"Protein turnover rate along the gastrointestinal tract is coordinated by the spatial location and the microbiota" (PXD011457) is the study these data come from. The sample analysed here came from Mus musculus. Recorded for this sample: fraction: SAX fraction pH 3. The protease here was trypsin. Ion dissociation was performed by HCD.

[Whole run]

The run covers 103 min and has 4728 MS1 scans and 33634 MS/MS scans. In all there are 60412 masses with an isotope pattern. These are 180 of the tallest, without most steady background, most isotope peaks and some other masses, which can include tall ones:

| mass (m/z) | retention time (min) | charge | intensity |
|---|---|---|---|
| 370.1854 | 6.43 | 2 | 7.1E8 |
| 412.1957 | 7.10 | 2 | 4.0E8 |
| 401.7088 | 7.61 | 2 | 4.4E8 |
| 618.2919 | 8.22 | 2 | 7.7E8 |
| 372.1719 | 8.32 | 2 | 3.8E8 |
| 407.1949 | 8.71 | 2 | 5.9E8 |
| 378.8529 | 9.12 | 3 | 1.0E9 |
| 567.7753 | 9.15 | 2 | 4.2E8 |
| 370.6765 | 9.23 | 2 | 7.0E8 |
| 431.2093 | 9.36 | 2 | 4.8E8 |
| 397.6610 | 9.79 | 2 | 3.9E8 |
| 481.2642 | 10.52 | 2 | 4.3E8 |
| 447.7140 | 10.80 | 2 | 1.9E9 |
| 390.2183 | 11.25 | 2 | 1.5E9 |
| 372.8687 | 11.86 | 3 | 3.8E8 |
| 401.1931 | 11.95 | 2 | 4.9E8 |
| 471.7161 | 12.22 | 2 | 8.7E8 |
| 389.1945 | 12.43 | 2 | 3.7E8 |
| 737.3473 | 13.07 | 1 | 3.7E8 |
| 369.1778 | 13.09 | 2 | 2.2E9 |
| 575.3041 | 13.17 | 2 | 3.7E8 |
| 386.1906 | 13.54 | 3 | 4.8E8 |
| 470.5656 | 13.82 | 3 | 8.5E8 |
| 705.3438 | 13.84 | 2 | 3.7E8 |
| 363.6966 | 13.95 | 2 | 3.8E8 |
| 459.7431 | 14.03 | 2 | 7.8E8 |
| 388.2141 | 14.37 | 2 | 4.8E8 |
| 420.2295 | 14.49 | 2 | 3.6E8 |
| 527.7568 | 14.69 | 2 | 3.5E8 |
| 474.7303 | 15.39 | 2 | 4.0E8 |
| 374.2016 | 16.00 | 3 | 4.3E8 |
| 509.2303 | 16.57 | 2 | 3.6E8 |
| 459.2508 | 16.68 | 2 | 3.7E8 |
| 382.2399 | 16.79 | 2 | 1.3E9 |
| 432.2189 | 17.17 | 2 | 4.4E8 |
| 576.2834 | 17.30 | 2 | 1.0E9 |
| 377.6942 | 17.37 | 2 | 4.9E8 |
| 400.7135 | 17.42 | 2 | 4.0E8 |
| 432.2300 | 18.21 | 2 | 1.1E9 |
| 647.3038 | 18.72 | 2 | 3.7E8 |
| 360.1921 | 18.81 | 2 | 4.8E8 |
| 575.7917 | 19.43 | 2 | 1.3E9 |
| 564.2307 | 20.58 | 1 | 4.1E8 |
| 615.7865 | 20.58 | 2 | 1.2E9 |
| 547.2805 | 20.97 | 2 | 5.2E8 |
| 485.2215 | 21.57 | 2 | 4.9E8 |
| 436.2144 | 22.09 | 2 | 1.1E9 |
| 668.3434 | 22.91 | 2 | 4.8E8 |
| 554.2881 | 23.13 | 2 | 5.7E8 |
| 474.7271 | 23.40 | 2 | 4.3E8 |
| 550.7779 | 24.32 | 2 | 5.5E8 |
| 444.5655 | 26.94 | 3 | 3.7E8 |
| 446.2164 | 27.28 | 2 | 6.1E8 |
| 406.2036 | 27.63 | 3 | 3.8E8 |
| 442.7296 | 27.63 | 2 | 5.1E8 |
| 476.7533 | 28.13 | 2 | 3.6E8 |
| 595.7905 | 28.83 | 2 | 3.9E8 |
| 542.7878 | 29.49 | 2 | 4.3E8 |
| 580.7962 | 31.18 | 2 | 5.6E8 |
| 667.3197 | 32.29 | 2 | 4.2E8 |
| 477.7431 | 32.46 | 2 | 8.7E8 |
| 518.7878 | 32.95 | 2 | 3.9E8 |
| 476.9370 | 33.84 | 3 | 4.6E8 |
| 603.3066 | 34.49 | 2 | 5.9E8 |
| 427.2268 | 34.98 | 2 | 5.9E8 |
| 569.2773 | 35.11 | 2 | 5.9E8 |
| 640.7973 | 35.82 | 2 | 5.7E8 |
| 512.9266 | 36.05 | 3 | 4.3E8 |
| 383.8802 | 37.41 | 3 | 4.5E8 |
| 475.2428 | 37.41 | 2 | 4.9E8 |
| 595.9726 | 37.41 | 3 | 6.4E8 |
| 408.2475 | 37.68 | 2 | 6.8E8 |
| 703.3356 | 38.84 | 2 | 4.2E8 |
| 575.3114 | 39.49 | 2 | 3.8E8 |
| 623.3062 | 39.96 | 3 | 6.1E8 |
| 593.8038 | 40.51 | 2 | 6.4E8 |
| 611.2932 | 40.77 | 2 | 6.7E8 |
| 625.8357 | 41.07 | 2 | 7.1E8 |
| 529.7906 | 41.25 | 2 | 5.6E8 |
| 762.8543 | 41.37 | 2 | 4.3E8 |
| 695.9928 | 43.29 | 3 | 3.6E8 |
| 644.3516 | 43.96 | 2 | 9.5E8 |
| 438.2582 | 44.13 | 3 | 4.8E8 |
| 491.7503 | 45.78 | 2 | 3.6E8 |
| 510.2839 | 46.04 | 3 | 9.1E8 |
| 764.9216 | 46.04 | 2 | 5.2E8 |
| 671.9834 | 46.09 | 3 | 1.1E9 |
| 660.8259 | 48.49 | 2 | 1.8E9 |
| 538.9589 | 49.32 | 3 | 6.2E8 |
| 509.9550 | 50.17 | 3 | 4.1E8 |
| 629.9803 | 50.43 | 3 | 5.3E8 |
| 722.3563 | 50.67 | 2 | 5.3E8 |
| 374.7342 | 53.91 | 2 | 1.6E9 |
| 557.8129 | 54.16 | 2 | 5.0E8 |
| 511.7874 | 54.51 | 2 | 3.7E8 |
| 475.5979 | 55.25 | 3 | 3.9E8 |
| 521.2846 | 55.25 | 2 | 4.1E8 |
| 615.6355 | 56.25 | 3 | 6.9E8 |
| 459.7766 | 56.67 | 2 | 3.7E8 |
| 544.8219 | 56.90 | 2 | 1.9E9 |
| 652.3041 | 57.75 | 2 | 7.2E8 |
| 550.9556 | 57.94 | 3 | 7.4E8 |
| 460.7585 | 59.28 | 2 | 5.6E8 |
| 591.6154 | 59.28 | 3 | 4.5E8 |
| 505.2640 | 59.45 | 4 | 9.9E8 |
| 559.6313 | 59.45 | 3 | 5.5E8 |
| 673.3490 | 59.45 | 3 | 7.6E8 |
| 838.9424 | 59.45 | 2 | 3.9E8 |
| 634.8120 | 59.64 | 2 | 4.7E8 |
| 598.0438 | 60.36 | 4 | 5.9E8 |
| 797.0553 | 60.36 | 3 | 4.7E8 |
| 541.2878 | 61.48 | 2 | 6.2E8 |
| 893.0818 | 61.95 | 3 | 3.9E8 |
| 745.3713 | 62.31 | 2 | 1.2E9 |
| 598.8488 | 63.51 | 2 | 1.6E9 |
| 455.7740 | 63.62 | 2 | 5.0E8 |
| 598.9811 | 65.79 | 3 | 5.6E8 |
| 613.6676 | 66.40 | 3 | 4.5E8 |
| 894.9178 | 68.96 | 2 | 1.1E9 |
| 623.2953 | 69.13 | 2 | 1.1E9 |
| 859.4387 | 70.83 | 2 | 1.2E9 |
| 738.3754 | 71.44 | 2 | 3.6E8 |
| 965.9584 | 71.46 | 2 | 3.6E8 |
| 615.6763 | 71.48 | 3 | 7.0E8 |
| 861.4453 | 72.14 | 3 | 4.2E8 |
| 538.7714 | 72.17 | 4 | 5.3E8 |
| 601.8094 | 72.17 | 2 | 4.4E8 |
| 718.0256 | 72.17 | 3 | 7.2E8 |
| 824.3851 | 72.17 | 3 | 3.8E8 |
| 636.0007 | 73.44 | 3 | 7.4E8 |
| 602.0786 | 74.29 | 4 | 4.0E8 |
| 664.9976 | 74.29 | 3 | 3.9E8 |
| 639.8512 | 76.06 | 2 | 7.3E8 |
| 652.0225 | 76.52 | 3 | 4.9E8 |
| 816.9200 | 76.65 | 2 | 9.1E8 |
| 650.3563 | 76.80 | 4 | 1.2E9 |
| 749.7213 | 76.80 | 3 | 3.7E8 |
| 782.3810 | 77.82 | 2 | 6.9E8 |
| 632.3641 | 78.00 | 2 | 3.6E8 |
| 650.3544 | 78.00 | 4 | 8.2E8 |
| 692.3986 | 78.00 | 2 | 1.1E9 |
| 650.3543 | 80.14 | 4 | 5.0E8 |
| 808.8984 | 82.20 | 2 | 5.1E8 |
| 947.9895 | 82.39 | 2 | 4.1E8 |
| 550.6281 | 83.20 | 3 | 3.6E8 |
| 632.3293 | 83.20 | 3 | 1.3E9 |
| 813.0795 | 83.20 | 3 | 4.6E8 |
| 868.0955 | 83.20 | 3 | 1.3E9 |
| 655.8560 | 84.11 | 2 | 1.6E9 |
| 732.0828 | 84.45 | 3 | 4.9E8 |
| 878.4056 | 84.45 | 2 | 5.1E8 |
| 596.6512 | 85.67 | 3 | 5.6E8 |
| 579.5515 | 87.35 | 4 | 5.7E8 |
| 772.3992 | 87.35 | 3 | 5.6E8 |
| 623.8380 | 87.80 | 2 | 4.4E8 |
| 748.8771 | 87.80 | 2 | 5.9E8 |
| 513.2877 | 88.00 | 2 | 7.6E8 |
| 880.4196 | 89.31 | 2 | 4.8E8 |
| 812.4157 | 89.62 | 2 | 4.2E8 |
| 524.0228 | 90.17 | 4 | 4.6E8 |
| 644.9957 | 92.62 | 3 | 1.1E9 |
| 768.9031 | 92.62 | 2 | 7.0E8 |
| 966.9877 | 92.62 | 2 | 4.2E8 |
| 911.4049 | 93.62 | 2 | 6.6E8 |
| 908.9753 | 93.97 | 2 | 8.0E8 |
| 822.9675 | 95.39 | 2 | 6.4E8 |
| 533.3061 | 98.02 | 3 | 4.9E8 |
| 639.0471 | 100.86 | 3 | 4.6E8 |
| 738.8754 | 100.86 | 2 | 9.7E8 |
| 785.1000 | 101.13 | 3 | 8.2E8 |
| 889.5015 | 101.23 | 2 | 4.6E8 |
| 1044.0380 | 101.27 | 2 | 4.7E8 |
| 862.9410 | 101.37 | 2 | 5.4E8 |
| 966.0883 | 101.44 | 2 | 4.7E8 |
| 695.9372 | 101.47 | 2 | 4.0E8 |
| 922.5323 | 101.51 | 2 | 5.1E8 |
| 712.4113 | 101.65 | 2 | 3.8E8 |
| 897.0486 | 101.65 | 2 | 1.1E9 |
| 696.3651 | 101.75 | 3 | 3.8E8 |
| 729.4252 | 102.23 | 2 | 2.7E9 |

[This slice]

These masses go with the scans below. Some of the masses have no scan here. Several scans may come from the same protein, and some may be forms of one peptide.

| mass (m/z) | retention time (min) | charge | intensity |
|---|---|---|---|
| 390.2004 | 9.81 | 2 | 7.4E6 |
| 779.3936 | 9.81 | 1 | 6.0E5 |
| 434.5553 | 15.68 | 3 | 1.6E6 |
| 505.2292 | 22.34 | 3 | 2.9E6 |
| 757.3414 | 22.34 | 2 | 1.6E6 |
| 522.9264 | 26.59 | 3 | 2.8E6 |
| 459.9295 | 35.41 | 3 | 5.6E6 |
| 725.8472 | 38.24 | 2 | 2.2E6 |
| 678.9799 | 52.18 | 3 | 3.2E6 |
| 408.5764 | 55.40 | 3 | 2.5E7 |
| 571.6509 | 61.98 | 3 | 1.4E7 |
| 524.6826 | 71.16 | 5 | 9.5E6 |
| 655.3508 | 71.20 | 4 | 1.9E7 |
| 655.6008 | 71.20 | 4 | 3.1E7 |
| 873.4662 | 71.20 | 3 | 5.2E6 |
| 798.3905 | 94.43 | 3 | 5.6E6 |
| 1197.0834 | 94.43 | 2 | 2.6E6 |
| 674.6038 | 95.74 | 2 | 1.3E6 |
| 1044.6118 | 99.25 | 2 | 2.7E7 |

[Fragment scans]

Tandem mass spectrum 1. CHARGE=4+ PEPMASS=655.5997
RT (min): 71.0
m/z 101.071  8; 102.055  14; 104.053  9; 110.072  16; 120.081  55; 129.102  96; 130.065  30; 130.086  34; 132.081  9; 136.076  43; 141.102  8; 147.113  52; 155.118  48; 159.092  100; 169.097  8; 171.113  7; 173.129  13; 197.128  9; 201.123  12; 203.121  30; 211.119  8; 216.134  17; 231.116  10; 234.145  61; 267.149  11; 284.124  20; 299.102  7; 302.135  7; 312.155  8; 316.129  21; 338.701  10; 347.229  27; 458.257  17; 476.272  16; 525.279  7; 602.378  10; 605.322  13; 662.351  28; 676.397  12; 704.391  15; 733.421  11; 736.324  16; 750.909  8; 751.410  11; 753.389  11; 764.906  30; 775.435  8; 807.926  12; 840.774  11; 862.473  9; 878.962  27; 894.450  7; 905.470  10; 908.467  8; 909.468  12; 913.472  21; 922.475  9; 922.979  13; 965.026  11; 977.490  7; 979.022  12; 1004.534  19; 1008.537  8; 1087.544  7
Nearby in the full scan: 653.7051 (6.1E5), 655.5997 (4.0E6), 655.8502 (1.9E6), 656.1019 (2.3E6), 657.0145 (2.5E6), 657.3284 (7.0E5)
Proposed peptide: VMARFVKGDARPAEIDSLWEISK isolated at M+1
Reliability: confident
From: NADH dehydrogenase [ubiquinone] flavoprotein 1, mitochondrial (Ndufv1, Q91YT0)
Fragment ions: 147.113: y1 +K, 234.145: y2 +S, 347.229: y3 +I, 476.272: y4 +E, 662.351: y5 +W, 775.435: y6 +L, 862.473: y7 +S, 977.490: y8 +D, 807.926: y14++, 231.116: b2 +VM, 458.257: b4 +AR, 605.322: b5 +F, 704.391: b6 +V, 1004.534: b9 +KGD, 764.906: b14++, 878.962: b16++ +ID, 922.475: b17++ +S, 979.022: b18++ +L, 129.102: y1-H2O, 130.086: y1-NH3, 216.134: y2-H2O, 913.472: b17-H2O++, 203.121: a2, 676.397: a6, 141.102: internal PA-CO, 169.097: internal PA, 173.129: internal SL-CO, 201.123: internal SL, 316.129: internal WE, 102.055: Imm-E, 104.053: Imm-M, 120.081: Imm-F, 159.092: Imm-W, 922.979: b17++ isotope

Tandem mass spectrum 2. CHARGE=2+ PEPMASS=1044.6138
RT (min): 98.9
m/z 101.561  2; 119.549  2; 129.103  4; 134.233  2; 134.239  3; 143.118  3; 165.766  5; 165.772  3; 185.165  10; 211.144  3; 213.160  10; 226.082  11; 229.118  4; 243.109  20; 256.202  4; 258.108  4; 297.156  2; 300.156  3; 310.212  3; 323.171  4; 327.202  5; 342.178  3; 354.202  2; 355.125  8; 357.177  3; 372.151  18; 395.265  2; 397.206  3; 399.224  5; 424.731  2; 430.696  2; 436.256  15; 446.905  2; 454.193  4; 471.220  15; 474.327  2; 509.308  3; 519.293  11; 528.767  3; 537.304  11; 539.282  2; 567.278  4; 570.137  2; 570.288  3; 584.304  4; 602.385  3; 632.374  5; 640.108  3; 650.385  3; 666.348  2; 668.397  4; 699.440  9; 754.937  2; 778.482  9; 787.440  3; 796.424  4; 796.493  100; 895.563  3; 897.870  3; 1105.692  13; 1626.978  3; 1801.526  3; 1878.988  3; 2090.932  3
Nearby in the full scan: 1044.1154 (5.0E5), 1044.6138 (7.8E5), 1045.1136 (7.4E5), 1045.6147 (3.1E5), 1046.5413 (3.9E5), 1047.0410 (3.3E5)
Proposed peptide: no reliable match
Several fragments fit a peptide of similar m/z: LVNQEVLADPLVPPQLTIK [z=2] - 213.160: b2, 327.202: b3, 474.327: y4, 584.304: b5, 602.385: y5, 699.440: y6, 796.493: y7, 895.563: y8, 1105.692: y10

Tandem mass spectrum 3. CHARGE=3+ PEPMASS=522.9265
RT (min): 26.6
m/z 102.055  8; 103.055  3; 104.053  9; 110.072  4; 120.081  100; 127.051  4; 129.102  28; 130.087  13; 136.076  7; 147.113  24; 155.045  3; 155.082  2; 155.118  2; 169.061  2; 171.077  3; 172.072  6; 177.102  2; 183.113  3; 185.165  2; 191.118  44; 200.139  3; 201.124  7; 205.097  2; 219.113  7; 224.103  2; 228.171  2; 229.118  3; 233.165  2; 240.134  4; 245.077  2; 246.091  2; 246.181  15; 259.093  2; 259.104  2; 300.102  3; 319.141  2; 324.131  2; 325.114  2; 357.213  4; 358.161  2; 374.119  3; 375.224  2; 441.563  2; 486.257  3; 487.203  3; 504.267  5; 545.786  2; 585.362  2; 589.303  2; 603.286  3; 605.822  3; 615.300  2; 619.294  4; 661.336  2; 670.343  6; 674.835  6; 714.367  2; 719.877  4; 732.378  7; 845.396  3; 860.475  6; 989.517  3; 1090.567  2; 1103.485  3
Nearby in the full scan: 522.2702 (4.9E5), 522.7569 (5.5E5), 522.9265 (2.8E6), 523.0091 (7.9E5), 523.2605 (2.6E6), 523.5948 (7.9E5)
Proposed peptide: AFGNSTEKLDEEVK
Reliability: confident
From: Ubiquitin carboxyl-terminal hydrolase 16 (Usp16, Q99LG0)
Fragment ions: 147.113: y1 +K, 246.181: y2 +V, 375.224: y3 +E, 504.267: y4 +E, 619.294: y5 +D, 732.378: y6 +L, 860.475: y7 +K, 989.517: y8 +E, 1090.567: y9 +T, 545.786: y9++, 589.303: y10++ +S, 674.835: y12++ +GN, 219.113: b2 +AF, 129.102: y1-H2O, 130.087: y1-NH3, 228.171: y2-H2O, 357.213: y3-H2O, 486.257: y4-H2O, 714.367: y6-H2O, 191.118: a2, 172.072: internal GN, 177.102: internal FG-CO, 201.124: internal LD-CO, 205.097: internal FG, 229.118: internal LD, 245.077: internal DE, 259.093: internal EE, 259.104: internal GNS, 319.141: internal FGN, 358.161: internal LDE, 374.119: internal DEE, 487.203: internal LDEE, 102.055: Imm-E, 120.081: Imm-F

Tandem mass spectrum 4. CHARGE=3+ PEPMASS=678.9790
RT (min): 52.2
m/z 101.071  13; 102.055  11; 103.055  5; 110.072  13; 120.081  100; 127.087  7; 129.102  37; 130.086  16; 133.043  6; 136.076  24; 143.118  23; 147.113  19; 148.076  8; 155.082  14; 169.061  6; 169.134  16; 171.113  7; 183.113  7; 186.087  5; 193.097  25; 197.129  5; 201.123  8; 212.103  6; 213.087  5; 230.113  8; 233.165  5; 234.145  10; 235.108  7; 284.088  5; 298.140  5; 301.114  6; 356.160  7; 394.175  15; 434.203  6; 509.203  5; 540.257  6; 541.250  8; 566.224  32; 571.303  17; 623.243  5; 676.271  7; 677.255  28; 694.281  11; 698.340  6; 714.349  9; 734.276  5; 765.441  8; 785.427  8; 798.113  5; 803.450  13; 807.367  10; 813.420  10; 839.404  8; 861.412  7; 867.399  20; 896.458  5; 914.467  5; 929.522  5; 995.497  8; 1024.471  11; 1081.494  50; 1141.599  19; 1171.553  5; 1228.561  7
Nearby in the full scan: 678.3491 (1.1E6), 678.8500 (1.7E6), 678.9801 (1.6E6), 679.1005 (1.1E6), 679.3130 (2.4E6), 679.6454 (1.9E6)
Proposed peptide: (cam)-YYRPTEVDFLQGDC(cam)SK
Reliability: leaning
From: GDP-mannose 4,6 dehydratase (Gmds, Q8K0C9), if the peptide is right
Fragment ions: 147.113: y1 +K, 234.145: y2 +S, 394.175: y3 +C(cam), 509.203: y4 +D, 566.224: y5 +G, 694.281: y6 +Q, 807.367: y7 +L, 540.257: b3 +(cam)-YYR, 867.399: b6 +PTE, 434.203: b6++, 1081.494: b8 +VD, 541.250: b8++, 1228.561: b9 +F, 129.102: y1-H2O, 130.086: y1-NH3, 676.271: y6-H2O, 677.255: y6-NH3, 193.097: a1, 356.160: a2, 839.404: a6, 186.087: internal QG, 301.114: internal QGD, 101.071: Imm-Q, 102.055: Imm-E, 120.081: Imm-F, 133.043: Imm-C(cam), 136.076: Imm-Y

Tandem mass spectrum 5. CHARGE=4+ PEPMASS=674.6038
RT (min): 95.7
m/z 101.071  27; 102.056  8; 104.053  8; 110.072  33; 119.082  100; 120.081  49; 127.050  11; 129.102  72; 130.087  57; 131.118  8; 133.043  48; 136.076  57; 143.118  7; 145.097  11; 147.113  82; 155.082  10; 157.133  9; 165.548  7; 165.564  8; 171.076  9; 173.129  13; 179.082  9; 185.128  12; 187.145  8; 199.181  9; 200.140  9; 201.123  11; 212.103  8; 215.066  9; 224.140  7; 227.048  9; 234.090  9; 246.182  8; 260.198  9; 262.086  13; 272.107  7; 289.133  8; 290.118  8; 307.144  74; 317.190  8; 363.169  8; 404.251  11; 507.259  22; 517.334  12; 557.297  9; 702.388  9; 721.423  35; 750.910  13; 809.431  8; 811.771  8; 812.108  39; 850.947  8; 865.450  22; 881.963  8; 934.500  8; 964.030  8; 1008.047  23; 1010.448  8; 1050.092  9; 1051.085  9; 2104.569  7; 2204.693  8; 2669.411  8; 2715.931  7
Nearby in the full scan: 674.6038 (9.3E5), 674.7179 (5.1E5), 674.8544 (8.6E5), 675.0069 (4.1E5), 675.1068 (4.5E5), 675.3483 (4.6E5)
Proposed peptide: TC(cam)SLFMRNIAPNISRAEIISLC(cam)K isolated at M+1
Reliability: fairly confident
From: Serrate RNA effector molecule homolog (Srrt, Q99MR6)
Fragment ions: 147.113: y1 +K, 307.144: y2 +C(cam), 507.259: y4 +SL, 702.388: y12++, 750.910: y13++ +P, 811.771: y21+++, 262.086: b2 +TC(cam), 1010.448: b8, 129.102: y1-H2O, 130.087: y1-NH3, 289.133: y2-H2O, 290.118: y2-NH3, 234.090: a2, 102.056: Imm-E, 104.053: Imm-M, 120.081: Imm-F, 133.043: Imm-C(cam), 812.108: y21+++ isotope

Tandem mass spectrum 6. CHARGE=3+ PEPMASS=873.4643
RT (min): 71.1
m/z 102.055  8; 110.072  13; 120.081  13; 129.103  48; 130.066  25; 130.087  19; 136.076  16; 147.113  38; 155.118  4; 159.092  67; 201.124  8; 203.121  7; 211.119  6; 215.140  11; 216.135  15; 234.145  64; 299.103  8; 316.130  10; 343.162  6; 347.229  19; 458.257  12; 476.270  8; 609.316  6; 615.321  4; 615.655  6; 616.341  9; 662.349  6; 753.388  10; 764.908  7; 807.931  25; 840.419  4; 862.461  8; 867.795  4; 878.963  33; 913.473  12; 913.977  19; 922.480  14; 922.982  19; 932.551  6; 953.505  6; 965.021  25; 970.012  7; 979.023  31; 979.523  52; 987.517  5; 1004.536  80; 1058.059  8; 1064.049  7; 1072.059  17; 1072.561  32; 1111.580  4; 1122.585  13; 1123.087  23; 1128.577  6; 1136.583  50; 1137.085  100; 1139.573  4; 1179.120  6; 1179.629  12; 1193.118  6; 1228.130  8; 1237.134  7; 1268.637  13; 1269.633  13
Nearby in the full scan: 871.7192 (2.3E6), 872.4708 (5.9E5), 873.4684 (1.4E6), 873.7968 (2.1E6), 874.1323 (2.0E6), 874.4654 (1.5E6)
Proposed peptide: VMARFVKGDARPAEIDSLWEISK
Reliability: confident
From: NADH dehydrogenase [ubiquinone] flavoprotein 1, mitochondrial (Ndufv1, Q91YT0)
Fragment ions: 147.113: y1 +K, 234.145: y2 +S, 347.229: y3 +I, 476.270: y4 +E, 662.349: y5 +W, 862.461: y7 +SL, 807.931: y14++, 458.257: b4, 1004.536: b9, 616.341: b11++ +AR, 764.908: b14++ +PAE, 878.963: b16++ +ID, 922.480: b17++ +S, 979.023: b18++ +L, 1072.059: b19++ +W, 1136.583: b20++ +E, 1193.118: b21++ +I, 129.103: y1-H2O, 130.087: y1-NH3, 216.135: y2-H2O, 1072.561: y9-H2O, 987.517: b9-NH3, 913.473: b17-H2O++, 970.012: b18-H2O++, 1228.130: b22-NH3++, 203.121: a2, 867.795: p-NH3+++, 201.124: internal SL, 316.130: internal WE, 102.055: Imm-E, 120.081: Imm-F, 159.092: Imm-W, 913.977: b17-H2O++ isotope, 922.982: b17++ isotope, 979.523: b18++ isotope, 1137.085: b20++ isotope

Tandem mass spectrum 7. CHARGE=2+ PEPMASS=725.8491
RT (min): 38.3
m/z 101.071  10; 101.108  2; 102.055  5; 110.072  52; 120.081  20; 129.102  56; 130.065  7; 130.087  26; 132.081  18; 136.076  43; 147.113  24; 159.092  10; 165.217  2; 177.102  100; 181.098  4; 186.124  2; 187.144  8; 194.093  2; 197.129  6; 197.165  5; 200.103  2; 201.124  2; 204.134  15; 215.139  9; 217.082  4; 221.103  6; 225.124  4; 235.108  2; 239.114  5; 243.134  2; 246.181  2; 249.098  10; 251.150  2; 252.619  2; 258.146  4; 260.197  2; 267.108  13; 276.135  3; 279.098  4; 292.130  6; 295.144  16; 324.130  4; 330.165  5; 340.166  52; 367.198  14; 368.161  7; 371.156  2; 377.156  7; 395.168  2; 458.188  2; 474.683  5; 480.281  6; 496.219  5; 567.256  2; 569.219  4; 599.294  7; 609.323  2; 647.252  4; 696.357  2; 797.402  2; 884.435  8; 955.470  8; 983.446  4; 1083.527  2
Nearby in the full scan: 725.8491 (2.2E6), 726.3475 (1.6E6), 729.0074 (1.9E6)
Proposed peptide: (cam)-FYQASTSELYGK
Reliability: leaning
From: GDP-mannose 4,6 dehydratase (Gmds, Q8K0C9), if the peptide is right
Fragment ions: 147.113: y1 +K, 204.134: y2 +G, 367.198: y3 +Y, 480.281: y4 +L, 609.323: y5 +E, 696.357: y6 +S, 797.402: y7 +T, 884.435: y8 +S, 955.470: y9 +A, 1083.527: y10 +Q, 368.161: b2 +(cam)-FY, 496.219: b3 +Q, 567.256: b4 +A, 129.102: y1-H2O, 130.087: y1-NH3, 186.124: y2-H2O, 177.102: a1, 340.166: a2, 200.103: internal QA, 215.139: internal EL-CO, 217.082: internal SE, 225.124: internal EL-H2O, 243.134: internal EL, 292.130: internal YQ, 330.165: internal SEL, 101.071: Imm-Q, 101.108: Imm-K, 102.055: Imm-E, 120.081: Imm-F, 136.076: Imm-Y

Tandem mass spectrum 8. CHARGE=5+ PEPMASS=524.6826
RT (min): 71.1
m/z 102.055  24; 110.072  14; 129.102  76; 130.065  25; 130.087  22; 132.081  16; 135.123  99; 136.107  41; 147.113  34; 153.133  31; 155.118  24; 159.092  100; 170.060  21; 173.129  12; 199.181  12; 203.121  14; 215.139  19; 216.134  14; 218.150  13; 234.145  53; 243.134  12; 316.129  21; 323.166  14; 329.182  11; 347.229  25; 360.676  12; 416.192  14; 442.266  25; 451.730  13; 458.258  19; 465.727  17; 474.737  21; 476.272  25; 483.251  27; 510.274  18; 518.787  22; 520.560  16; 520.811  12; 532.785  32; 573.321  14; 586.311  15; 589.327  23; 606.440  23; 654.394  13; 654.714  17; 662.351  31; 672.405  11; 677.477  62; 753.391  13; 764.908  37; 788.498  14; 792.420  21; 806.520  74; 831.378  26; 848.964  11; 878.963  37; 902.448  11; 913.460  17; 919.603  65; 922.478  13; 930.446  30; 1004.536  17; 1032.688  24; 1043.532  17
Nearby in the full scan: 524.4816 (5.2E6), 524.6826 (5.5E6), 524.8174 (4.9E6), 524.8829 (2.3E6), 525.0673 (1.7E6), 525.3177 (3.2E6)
Proposed peptide: VMARFVKGDARPAEIDSLWEISK isolated at M+1
Reliability: fairly confident
From: NADH dehydrogenase [ubiquinone] flavoprotein 1, mitochondrial (Ndufv1, Q91YT0)
Fragment ions: 147.113: y1 +K, 234.145: y2 +S, 347.229: y3 +I, 476.272: y4 +E, 662.351: y5 +W, 458.258: b4, 1004.536: b9, 764.908: b14++, 510.274: b14+++, 878.963: b16++ +ID, 586.311: b16+++, 922.478: b17++ +S, 129.102: y1-H2O, 130.087: y1-NH3, 216.134: y2-H2O, 323.166: y5-NH3++, 203.121: a2, 102.055: Imm-E, 159.092: Imm-W

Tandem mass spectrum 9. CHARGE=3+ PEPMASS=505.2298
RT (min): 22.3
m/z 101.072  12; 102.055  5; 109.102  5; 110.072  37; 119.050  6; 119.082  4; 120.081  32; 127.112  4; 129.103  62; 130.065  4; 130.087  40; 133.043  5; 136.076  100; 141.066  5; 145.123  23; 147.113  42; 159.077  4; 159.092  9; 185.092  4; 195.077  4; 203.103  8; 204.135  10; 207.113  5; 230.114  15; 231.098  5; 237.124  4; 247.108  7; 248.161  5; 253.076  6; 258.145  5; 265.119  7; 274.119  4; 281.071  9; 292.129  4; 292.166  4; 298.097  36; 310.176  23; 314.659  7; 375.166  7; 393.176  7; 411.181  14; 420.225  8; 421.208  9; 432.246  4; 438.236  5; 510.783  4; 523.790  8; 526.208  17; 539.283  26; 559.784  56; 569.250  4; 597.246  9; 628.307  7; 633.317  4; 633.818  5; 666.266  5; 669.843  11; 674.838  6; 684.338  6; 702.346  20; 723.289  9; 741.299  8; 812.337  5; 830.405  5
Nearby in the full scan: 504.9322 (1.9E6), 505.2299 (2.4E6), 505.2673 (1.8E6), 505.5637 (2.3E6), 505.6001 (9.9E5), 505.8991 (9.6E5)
Proposed peptide: C(cam)HLDASGAYTQYK
Reliability: confident
From: Integrin beta-4 (Itgb4, A2A863)
Fragment ions: 147.113: y1 +K, 310.176: y2 +Y, 438.236: y3 +Q, 539.283: y4 +T, 702.346: y5 +Y, 830.405: y7 +GA, 298.097: b2 +C(cam)H, 411.181: b3 +L, 526.208: b4 +D, 597.246: b5 +A, 741.299: b7 +SG, 812.337: b8 +A, 129.103: y1-H2O, 130.087: y1-NH3, 292.166: y2-H2O, 420.225: y3-H2O, 421.208: y3-NH3, 684.338: y5-H2O, 666.266: b6-H2O, 723.289: b7-H2O, 133.043: a1, 569.250: a5, 141.066: internal AS-H2O, 159.077: internal AS, 230.114: internal TQ, 237.124: internal YT-CO, 247.108: internal YT-H2O, 265.119: internal YT, 292.129: internal QY, 375.166: internal YTQ-H2O, 393.176: internal YTQ, 101.072: Imm-Q, 110.072: Imm-H, 136.076: Imm-Y

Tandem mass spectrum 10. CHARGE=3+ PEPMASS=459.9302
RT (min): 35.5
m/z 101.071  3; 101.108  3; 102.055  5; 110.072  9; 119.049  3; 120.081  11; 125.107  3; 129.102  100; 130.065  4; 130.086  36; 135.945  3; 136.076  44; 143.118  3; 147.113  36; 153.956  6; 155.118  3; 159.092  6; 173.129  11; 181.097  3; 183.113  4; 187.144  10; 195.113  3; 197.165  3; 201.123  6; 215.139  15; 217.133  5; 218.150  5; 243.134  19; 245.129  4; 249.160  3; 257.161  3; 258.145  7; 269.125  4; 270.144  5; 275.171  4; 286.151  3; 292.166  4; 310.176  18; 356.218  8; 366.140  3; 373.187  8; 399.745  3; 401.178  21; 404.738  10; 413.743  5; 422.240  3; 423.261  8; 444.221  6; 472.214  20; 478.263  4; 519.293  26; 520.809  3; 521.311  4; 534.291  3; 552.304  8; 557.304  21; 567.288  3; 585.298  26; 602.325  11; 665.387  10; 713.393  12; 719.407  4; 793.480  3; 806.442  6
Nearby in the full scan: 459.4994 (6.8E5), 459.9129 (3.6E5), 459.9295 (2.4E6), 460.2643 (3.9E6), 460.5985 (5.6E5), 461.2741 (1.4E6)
Proposed peptide: ERDALKLELYK
Reliability: confident
From: Golgin subfamily A member 2 (Golga2, Q921M4)
Fragment ions: 147.113: y1 +K, 310.176: y2 +Y, 423.261: y3 +L, 552.304: y4 +E, 665.387: y5 +L, 793.480: y6 +K, 286.151: b2 +ER, 401.178: b3 +D, 472.214: b4 +A, 585.298: b5 +L, 713.393: b6 +K, 413.743: b7++ +L, 478.263: b8++ +E, 129.102: y1-H2O, 130.086: y1-NH3, 292.166: y2-H2O, 534.291: y4-H2O, 269.125: b2-NH3, 567.288: b5-H2O, 404.738: b7-H2O++, 102.055: a1, 373.187: a3, 444.221: a4, 557.304: a5, 215.139: internal LE-CO, 243.134: internal LE, 356.218: internal LEL, 101.108: Imm-K, 136.076: Imm-Y

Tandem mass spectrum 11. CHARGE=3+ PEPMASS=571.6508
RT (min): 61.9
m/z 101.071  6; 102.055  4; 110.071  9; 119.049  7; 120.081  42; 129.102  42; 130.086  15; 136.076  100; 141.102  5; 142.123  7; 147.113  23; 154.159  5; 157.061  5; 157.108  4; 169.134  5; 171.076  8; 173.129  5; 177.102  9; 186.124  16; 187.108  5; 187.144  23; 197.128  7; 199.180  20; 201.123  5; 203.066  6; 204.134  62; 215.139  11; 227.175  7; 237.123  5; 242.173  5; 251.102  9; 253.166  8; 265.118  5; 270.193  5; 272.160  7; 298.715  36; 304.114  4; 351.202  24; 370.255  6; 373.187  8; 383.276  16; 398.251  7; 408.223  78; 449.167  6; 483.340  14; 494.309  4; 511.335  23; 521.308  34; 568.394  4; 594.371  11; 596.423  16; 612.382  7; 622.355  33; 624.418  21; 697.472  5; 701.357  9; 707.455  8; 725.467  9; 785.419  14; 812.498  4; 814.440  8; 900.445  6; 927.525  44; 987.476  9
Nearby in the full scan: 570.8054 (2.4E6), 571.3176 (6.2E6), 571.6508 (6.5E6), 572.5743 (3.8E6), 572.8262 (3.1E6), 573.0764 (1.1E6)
Proposed peptide: ILRQLTSDYTIGFGK isolated at M+1
Reliability: confident
From: Integrin beta-4 (Itgb4, A2A863)
Fragment ions: 147.113: y1 +K, 204.134: y2 +G, 351.202: y3 +F, 408.223: y4 +G, 521.308: y5 +I, 622.355: y6 +T, 785.419: y7 +Y, 900.445: y8 +D, 987.476: y9 +S, 227.175: b2 +IL, 383.276: b3 +R, 511.335: b4 +Q, 624.418: b5 +L, 725.467: b6 +T, 812.498: b7 +S, 927.525: b8 +D, 129.102: y1-H2O, 130.086: y1-NH3, 186.124: y2-H2O, 187.108: y2-NH3, 494.309: b4-NH3, 707.455: b6-H2O, 199.180: a2, 483.340: a4, 596.423: a5, 697.472: a6, 187.144: internal LT-CO, 197.128: internal LT-H2O, 203.066: internal SD, 215.139: internal LT, 237.123: internal YT-CO, 265.118: internal YT, 270.193: internal LR, 272.160: internal TIG, 304.114: internal TSD, 398.251: internal LRQ, 101.071: Imm-Q, 120.081: Imm-F, 136.076: Imm-Y

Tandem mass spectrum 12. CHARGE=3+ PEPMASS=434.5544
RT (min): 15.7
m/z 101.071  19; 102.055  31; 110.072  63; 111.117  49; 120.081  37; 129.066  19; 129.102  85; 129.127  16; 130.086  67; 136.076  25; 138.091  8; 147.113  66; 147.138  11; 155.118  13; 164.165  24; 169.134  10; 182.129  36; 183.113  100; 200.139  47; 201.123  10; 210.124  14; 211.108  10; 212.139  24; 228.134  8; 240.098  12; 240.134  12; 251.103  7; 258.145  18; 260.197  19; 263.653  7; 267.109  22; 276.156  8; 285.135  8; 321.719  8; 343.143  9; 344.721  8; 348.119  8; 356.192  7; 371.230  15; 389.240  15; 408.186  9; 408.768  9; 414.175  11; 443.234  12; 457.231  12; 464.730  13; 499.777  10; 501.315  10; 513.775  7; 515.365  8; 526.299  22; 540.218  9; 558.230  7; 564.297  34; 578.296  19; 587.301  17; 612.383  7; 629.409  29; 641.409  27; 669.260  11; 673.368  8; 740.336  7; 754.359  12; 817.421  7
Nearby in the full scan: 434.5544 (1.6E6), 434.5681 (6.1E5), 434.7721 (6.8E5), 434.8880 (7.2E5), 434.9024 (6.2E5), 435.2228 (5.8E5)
Proposed peptide: QVEQGSFHELK
Reliability: confident
From: Integrin beta-4 (Itgb4, A2A863)
Fragment ions: 147.113: y1 +K, 260.197: y2 +L, 389.240: y3 +E, 526.299: y4 +H, 263.653: y4++, 673.368: y5 +F, 817.421: y7 +GS, 587.301: y10++ +VEQ, 228.134: b2 +QV, 129.102: y1-H2O, 130.086: y1-NH3, 371.230: y3-H2O, 464.730: y8-NH3++, 578.296: y10-H2O++, 210.124: b2-H2O, 211.108: b2-NH3, 101.071: a1, 200.139: a2, 414.175: internal FHE, 102.055: Imm-E, 110.072: Imm-H, 120.081: Imm-F

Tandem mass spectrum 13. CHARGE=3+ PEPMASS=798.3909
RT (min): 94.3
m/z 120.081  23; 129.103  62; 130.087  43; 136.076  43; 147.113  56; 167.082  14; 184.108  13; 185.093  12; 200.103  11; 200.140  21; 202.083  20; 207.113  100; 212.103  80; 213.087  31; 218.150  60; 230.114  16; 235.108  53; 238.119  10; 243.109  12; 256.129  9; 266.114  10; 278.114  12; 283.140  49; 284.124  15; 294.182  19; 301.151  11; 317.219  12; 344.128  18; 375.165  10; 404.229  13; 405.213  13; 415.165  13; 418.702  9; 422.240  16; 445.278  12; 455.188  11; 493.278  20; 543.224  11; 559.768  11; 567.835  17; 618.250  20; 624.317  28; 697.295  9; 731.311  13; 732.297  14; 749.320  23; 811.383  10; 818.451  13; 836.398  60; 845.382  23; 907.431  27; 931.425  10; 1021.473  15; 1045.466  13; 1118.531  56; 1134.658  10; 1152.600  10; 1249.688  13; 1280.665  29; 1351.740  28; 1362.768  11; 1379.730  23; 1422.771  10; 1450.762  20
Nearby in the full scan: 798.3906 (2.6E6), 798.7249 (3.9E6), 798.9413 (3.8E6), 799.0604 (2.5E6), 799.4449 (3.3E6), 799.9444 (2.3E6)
Proposed peptide: QTAGNYNLSNVLPNAPDMAQFK
Reliability: confident
From: ADP-ribosylation factor GTPase-activating protein 3 (Arfgap3, Q9D8S3)
Fragment ions: 147.113: y1 +K, 294.182: y2 +F, 422.240: y3 +Q, 493.278: y4 +A, 624.317: y5 +M, 836.398: y7 +PD, 418.702: y7++, 907.431: y8 +A, 1021.473: y9 +N, 1118.531: y10 +P, 559.768: y10++, 230.114: b2 +QT, 301.151: b3 +A, 749.320: b7, 129.103: y1-H2O, 130.087: y1-NH3, 404.229: y3-H2O, 405.213: y3-NH3, 212.103: b2-H2O, 213.087: b2-NH3, 283.140: b3-H2O, 284.124: b3-NH3, 455.188: b5-NH3, 618.250: b6-NH3, 731.311: b7-H2O, 732.297: b7-NH3, 845.382: b8-NH3, 931.425: b9-H2O, 1045.466: b10-H2O, 200.103: internal AQ, 202.083: internal SN, 243.109: internal AGN, 278.114: internal NY, 344.128: internal PDM, 415.165: internal APDM, 543.224: internal PDMAQ, 120.081: Imm-F, 136.076: Imm-Y

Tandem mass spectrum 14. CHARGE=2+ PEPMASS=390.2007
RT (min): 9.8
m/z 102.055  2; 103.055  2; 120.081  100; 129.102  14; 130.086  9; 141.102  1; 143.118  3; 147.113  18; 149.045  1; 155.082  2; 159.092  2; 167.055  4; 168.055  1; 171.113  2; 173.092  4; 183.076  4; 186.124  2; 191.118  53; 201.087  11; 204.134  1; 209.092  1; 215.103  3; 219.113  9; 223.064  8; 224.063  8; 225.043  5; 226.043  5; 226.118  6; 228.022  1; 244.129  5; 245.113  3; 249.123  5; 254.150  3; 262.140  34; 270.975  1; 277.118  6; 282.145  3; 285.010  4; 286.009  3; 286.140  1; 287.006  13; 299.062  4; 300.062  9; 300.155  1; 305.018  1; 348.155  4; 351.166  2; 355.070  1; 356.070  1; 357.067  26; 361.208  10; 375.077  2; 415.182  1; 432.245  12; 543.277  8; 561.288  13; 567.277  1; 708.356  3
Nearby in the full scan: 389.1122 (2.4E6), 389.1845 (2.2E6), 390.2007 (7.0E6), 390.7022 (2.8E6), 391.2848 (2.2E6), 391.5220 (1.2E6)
Proposed peptide: AFEAVDK
Reliability: confident
From: DnaJ homolog subfamily C member 8 (Dnajc8, Q6NZB0)
Fragment ions: 147.113: y1 +K, 262.140: y2 +D, 361.208: y3 +V, 432.245: y4 +A, 561.288: y5 +E, 708.356: y6 +F, 219.113: b2 +AF, 348.155: b3 +E, 129.102: y1-H2O, 130.086: y1-NH3, 244.129: y2-H2O, 245.113: y2-NH3, 543.277: y5-H2O, 191.118: a2, 143.118: internal AV-CO, 171.113: internal AV, 173.092: internal EA-CO, 183.076: internal EA-H2O, 201.087: internal EA, 215.103: internal VD, 249.123: internal FE-CO, 277.118: internal FE, 282.145: internal EAV-H2O, 286.140: internal AVD, 300.155: internal EAV, 415.182: internal EAVD, 102.055: Imm-E, 120.081: Imm-F

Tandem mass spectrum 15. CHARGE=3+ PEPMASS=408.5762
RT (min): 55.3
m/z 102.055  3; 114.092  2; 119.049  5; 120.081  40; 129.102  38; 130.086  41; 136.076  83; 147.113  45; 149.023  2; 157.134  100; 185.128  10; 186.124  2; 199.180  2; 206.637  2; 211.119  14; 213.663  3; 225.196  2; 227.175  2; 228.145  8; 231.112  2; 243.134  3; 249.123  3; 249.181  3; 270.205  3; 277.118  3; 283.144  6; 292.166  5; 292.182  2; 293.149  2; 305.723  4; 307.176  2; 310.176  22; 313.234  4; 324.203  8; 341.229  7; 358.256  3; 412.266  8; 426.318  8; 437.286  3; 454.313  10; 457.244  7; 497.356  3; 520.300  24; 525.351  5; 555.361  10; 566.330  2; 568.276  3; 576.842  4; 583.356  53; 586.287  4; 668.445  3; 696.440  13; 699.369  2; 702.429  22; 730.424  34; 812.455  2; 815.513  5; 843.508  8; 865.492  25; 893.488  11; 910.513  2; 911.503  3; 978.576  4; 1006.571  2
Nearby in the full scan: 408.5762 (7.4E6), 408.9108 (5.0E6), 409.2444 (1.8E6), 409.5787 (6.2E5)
Proposed peptide: AIARLIEFYK
Reliability: confident
From: NADH dehydrogenase [ubiquinone] flavoprotein 1, mitochondrial (Ndufv1, Q91YT0)
Fragment ions: 147.113: y1 +K, 310.176: y2 +Y, 457.244: y3 +F, 586.287: y4 +E, 699.369: y5 +I, 812.455: y6 +L, 520.300: y8++ +AR, 576.842: y9++ +I, 185.128: b2 +AI, 412.266: b4 +AR, 206.637: b4++, 525.351: b5 +L, 129.102: y1-H2O, 130.086: y1-NH3, 292.166: y2-H2O, 293.149: y2-NH3, 568.276: y4-H2O, 157.134: a2, 497.356: a5, 199.180: internal LI-CO, 227.175: internal LI, 228.145: internal AR, 243.134: internal IE, 249.123: internal EF-CO, 277.118: internal EF, 341.229: internal IAR, 454.313: internal IARL, 102.055: Imm-E, 120.081: Imm-F, 136.076: Imm-Y

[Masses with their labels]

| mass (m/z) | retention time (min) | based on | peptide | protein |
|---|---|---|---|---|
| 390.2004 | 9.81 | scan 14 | AFEAVDK | Dnajc8 |
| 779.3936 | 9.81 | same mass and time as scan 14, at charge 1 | AFEAVDK | Dnajc8 |
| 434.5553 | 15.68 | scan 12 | QVEQGSFHELK | Itgb4 |
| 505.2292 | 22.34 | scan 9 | C(cam)HLDASGAYTQYK | Itgb4 |
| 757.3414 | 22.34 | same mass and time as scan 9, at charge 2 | C(cam)HLDASGAYTQYK | Itgb4 |
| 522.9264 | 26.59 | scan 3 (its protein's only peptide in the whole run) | AFGNSTEKLDEEVK | Usp16 (rests on one peptide) |
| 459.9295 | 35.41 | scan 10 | ERDALKLELYK | Golga2 |
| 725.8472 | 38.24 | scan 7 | (cam)-FYQASTSELYGK (uncertain) | Gmds, if the peptide is right |
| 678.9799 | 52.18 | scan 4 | (cam)-YYRPTEVDFLQGDC(cam)SK (uncertain) | Gmds, if the peptide is right |
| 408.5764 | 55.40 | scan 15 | AIARLIEFYK | Ndufv1 |
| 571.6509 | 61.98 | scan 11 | ILRQLTSDYTIGFGK isolated at M+1 | Itgb4 |
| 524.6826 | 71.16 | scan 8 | VMARFVKGDARPAEIDSLWEISK isolated at M+1 | Ndufv1 |
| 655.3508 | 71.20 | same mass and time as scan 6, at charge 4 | VMARFVKGDARPAEIDSLWEISK | Ndufv1 |
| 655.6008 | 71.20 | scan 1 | VMARFVKGDARPAEIDSLWEISK isolated at M+1 | Ndufv1 |
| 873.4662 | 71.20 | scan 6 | VMARFVKGDARPAEIDSLWEISK | Ndufv1 |
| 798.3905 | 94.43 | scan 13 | QTAGNYNLSNVLPNAPDMAQFK | Arfgap3 |
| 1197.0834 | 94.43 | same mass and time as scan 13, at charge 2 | QTAGNYNLSNVLPNAPDMAQFK | Arfgap3 |
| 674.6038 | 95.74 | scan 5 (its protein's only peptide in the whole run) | TC(cam)SLFMRNIAPNISRAEIISLC(cam)K isolated at M+1 | Srrt (rests on one peptide) |
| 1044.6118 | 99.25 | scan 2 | unassigned | - |

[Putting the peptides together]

- Scans 1, 6, 8 and 15: 2 peptides of NADH dehydrogenase [ubiquinone] flavoprotein 1, mitochondrial (Ndufv1, Q91YT0). These scans cover residues 366-375 and 395-417 of its 464 residues.
- Scans 9, 11 and 12: 3 peptides of Integrin beta-4 (Itgb4, A2A863). These scans cover residues 160-174, 289-301 and 907-917 of its 1818 residues.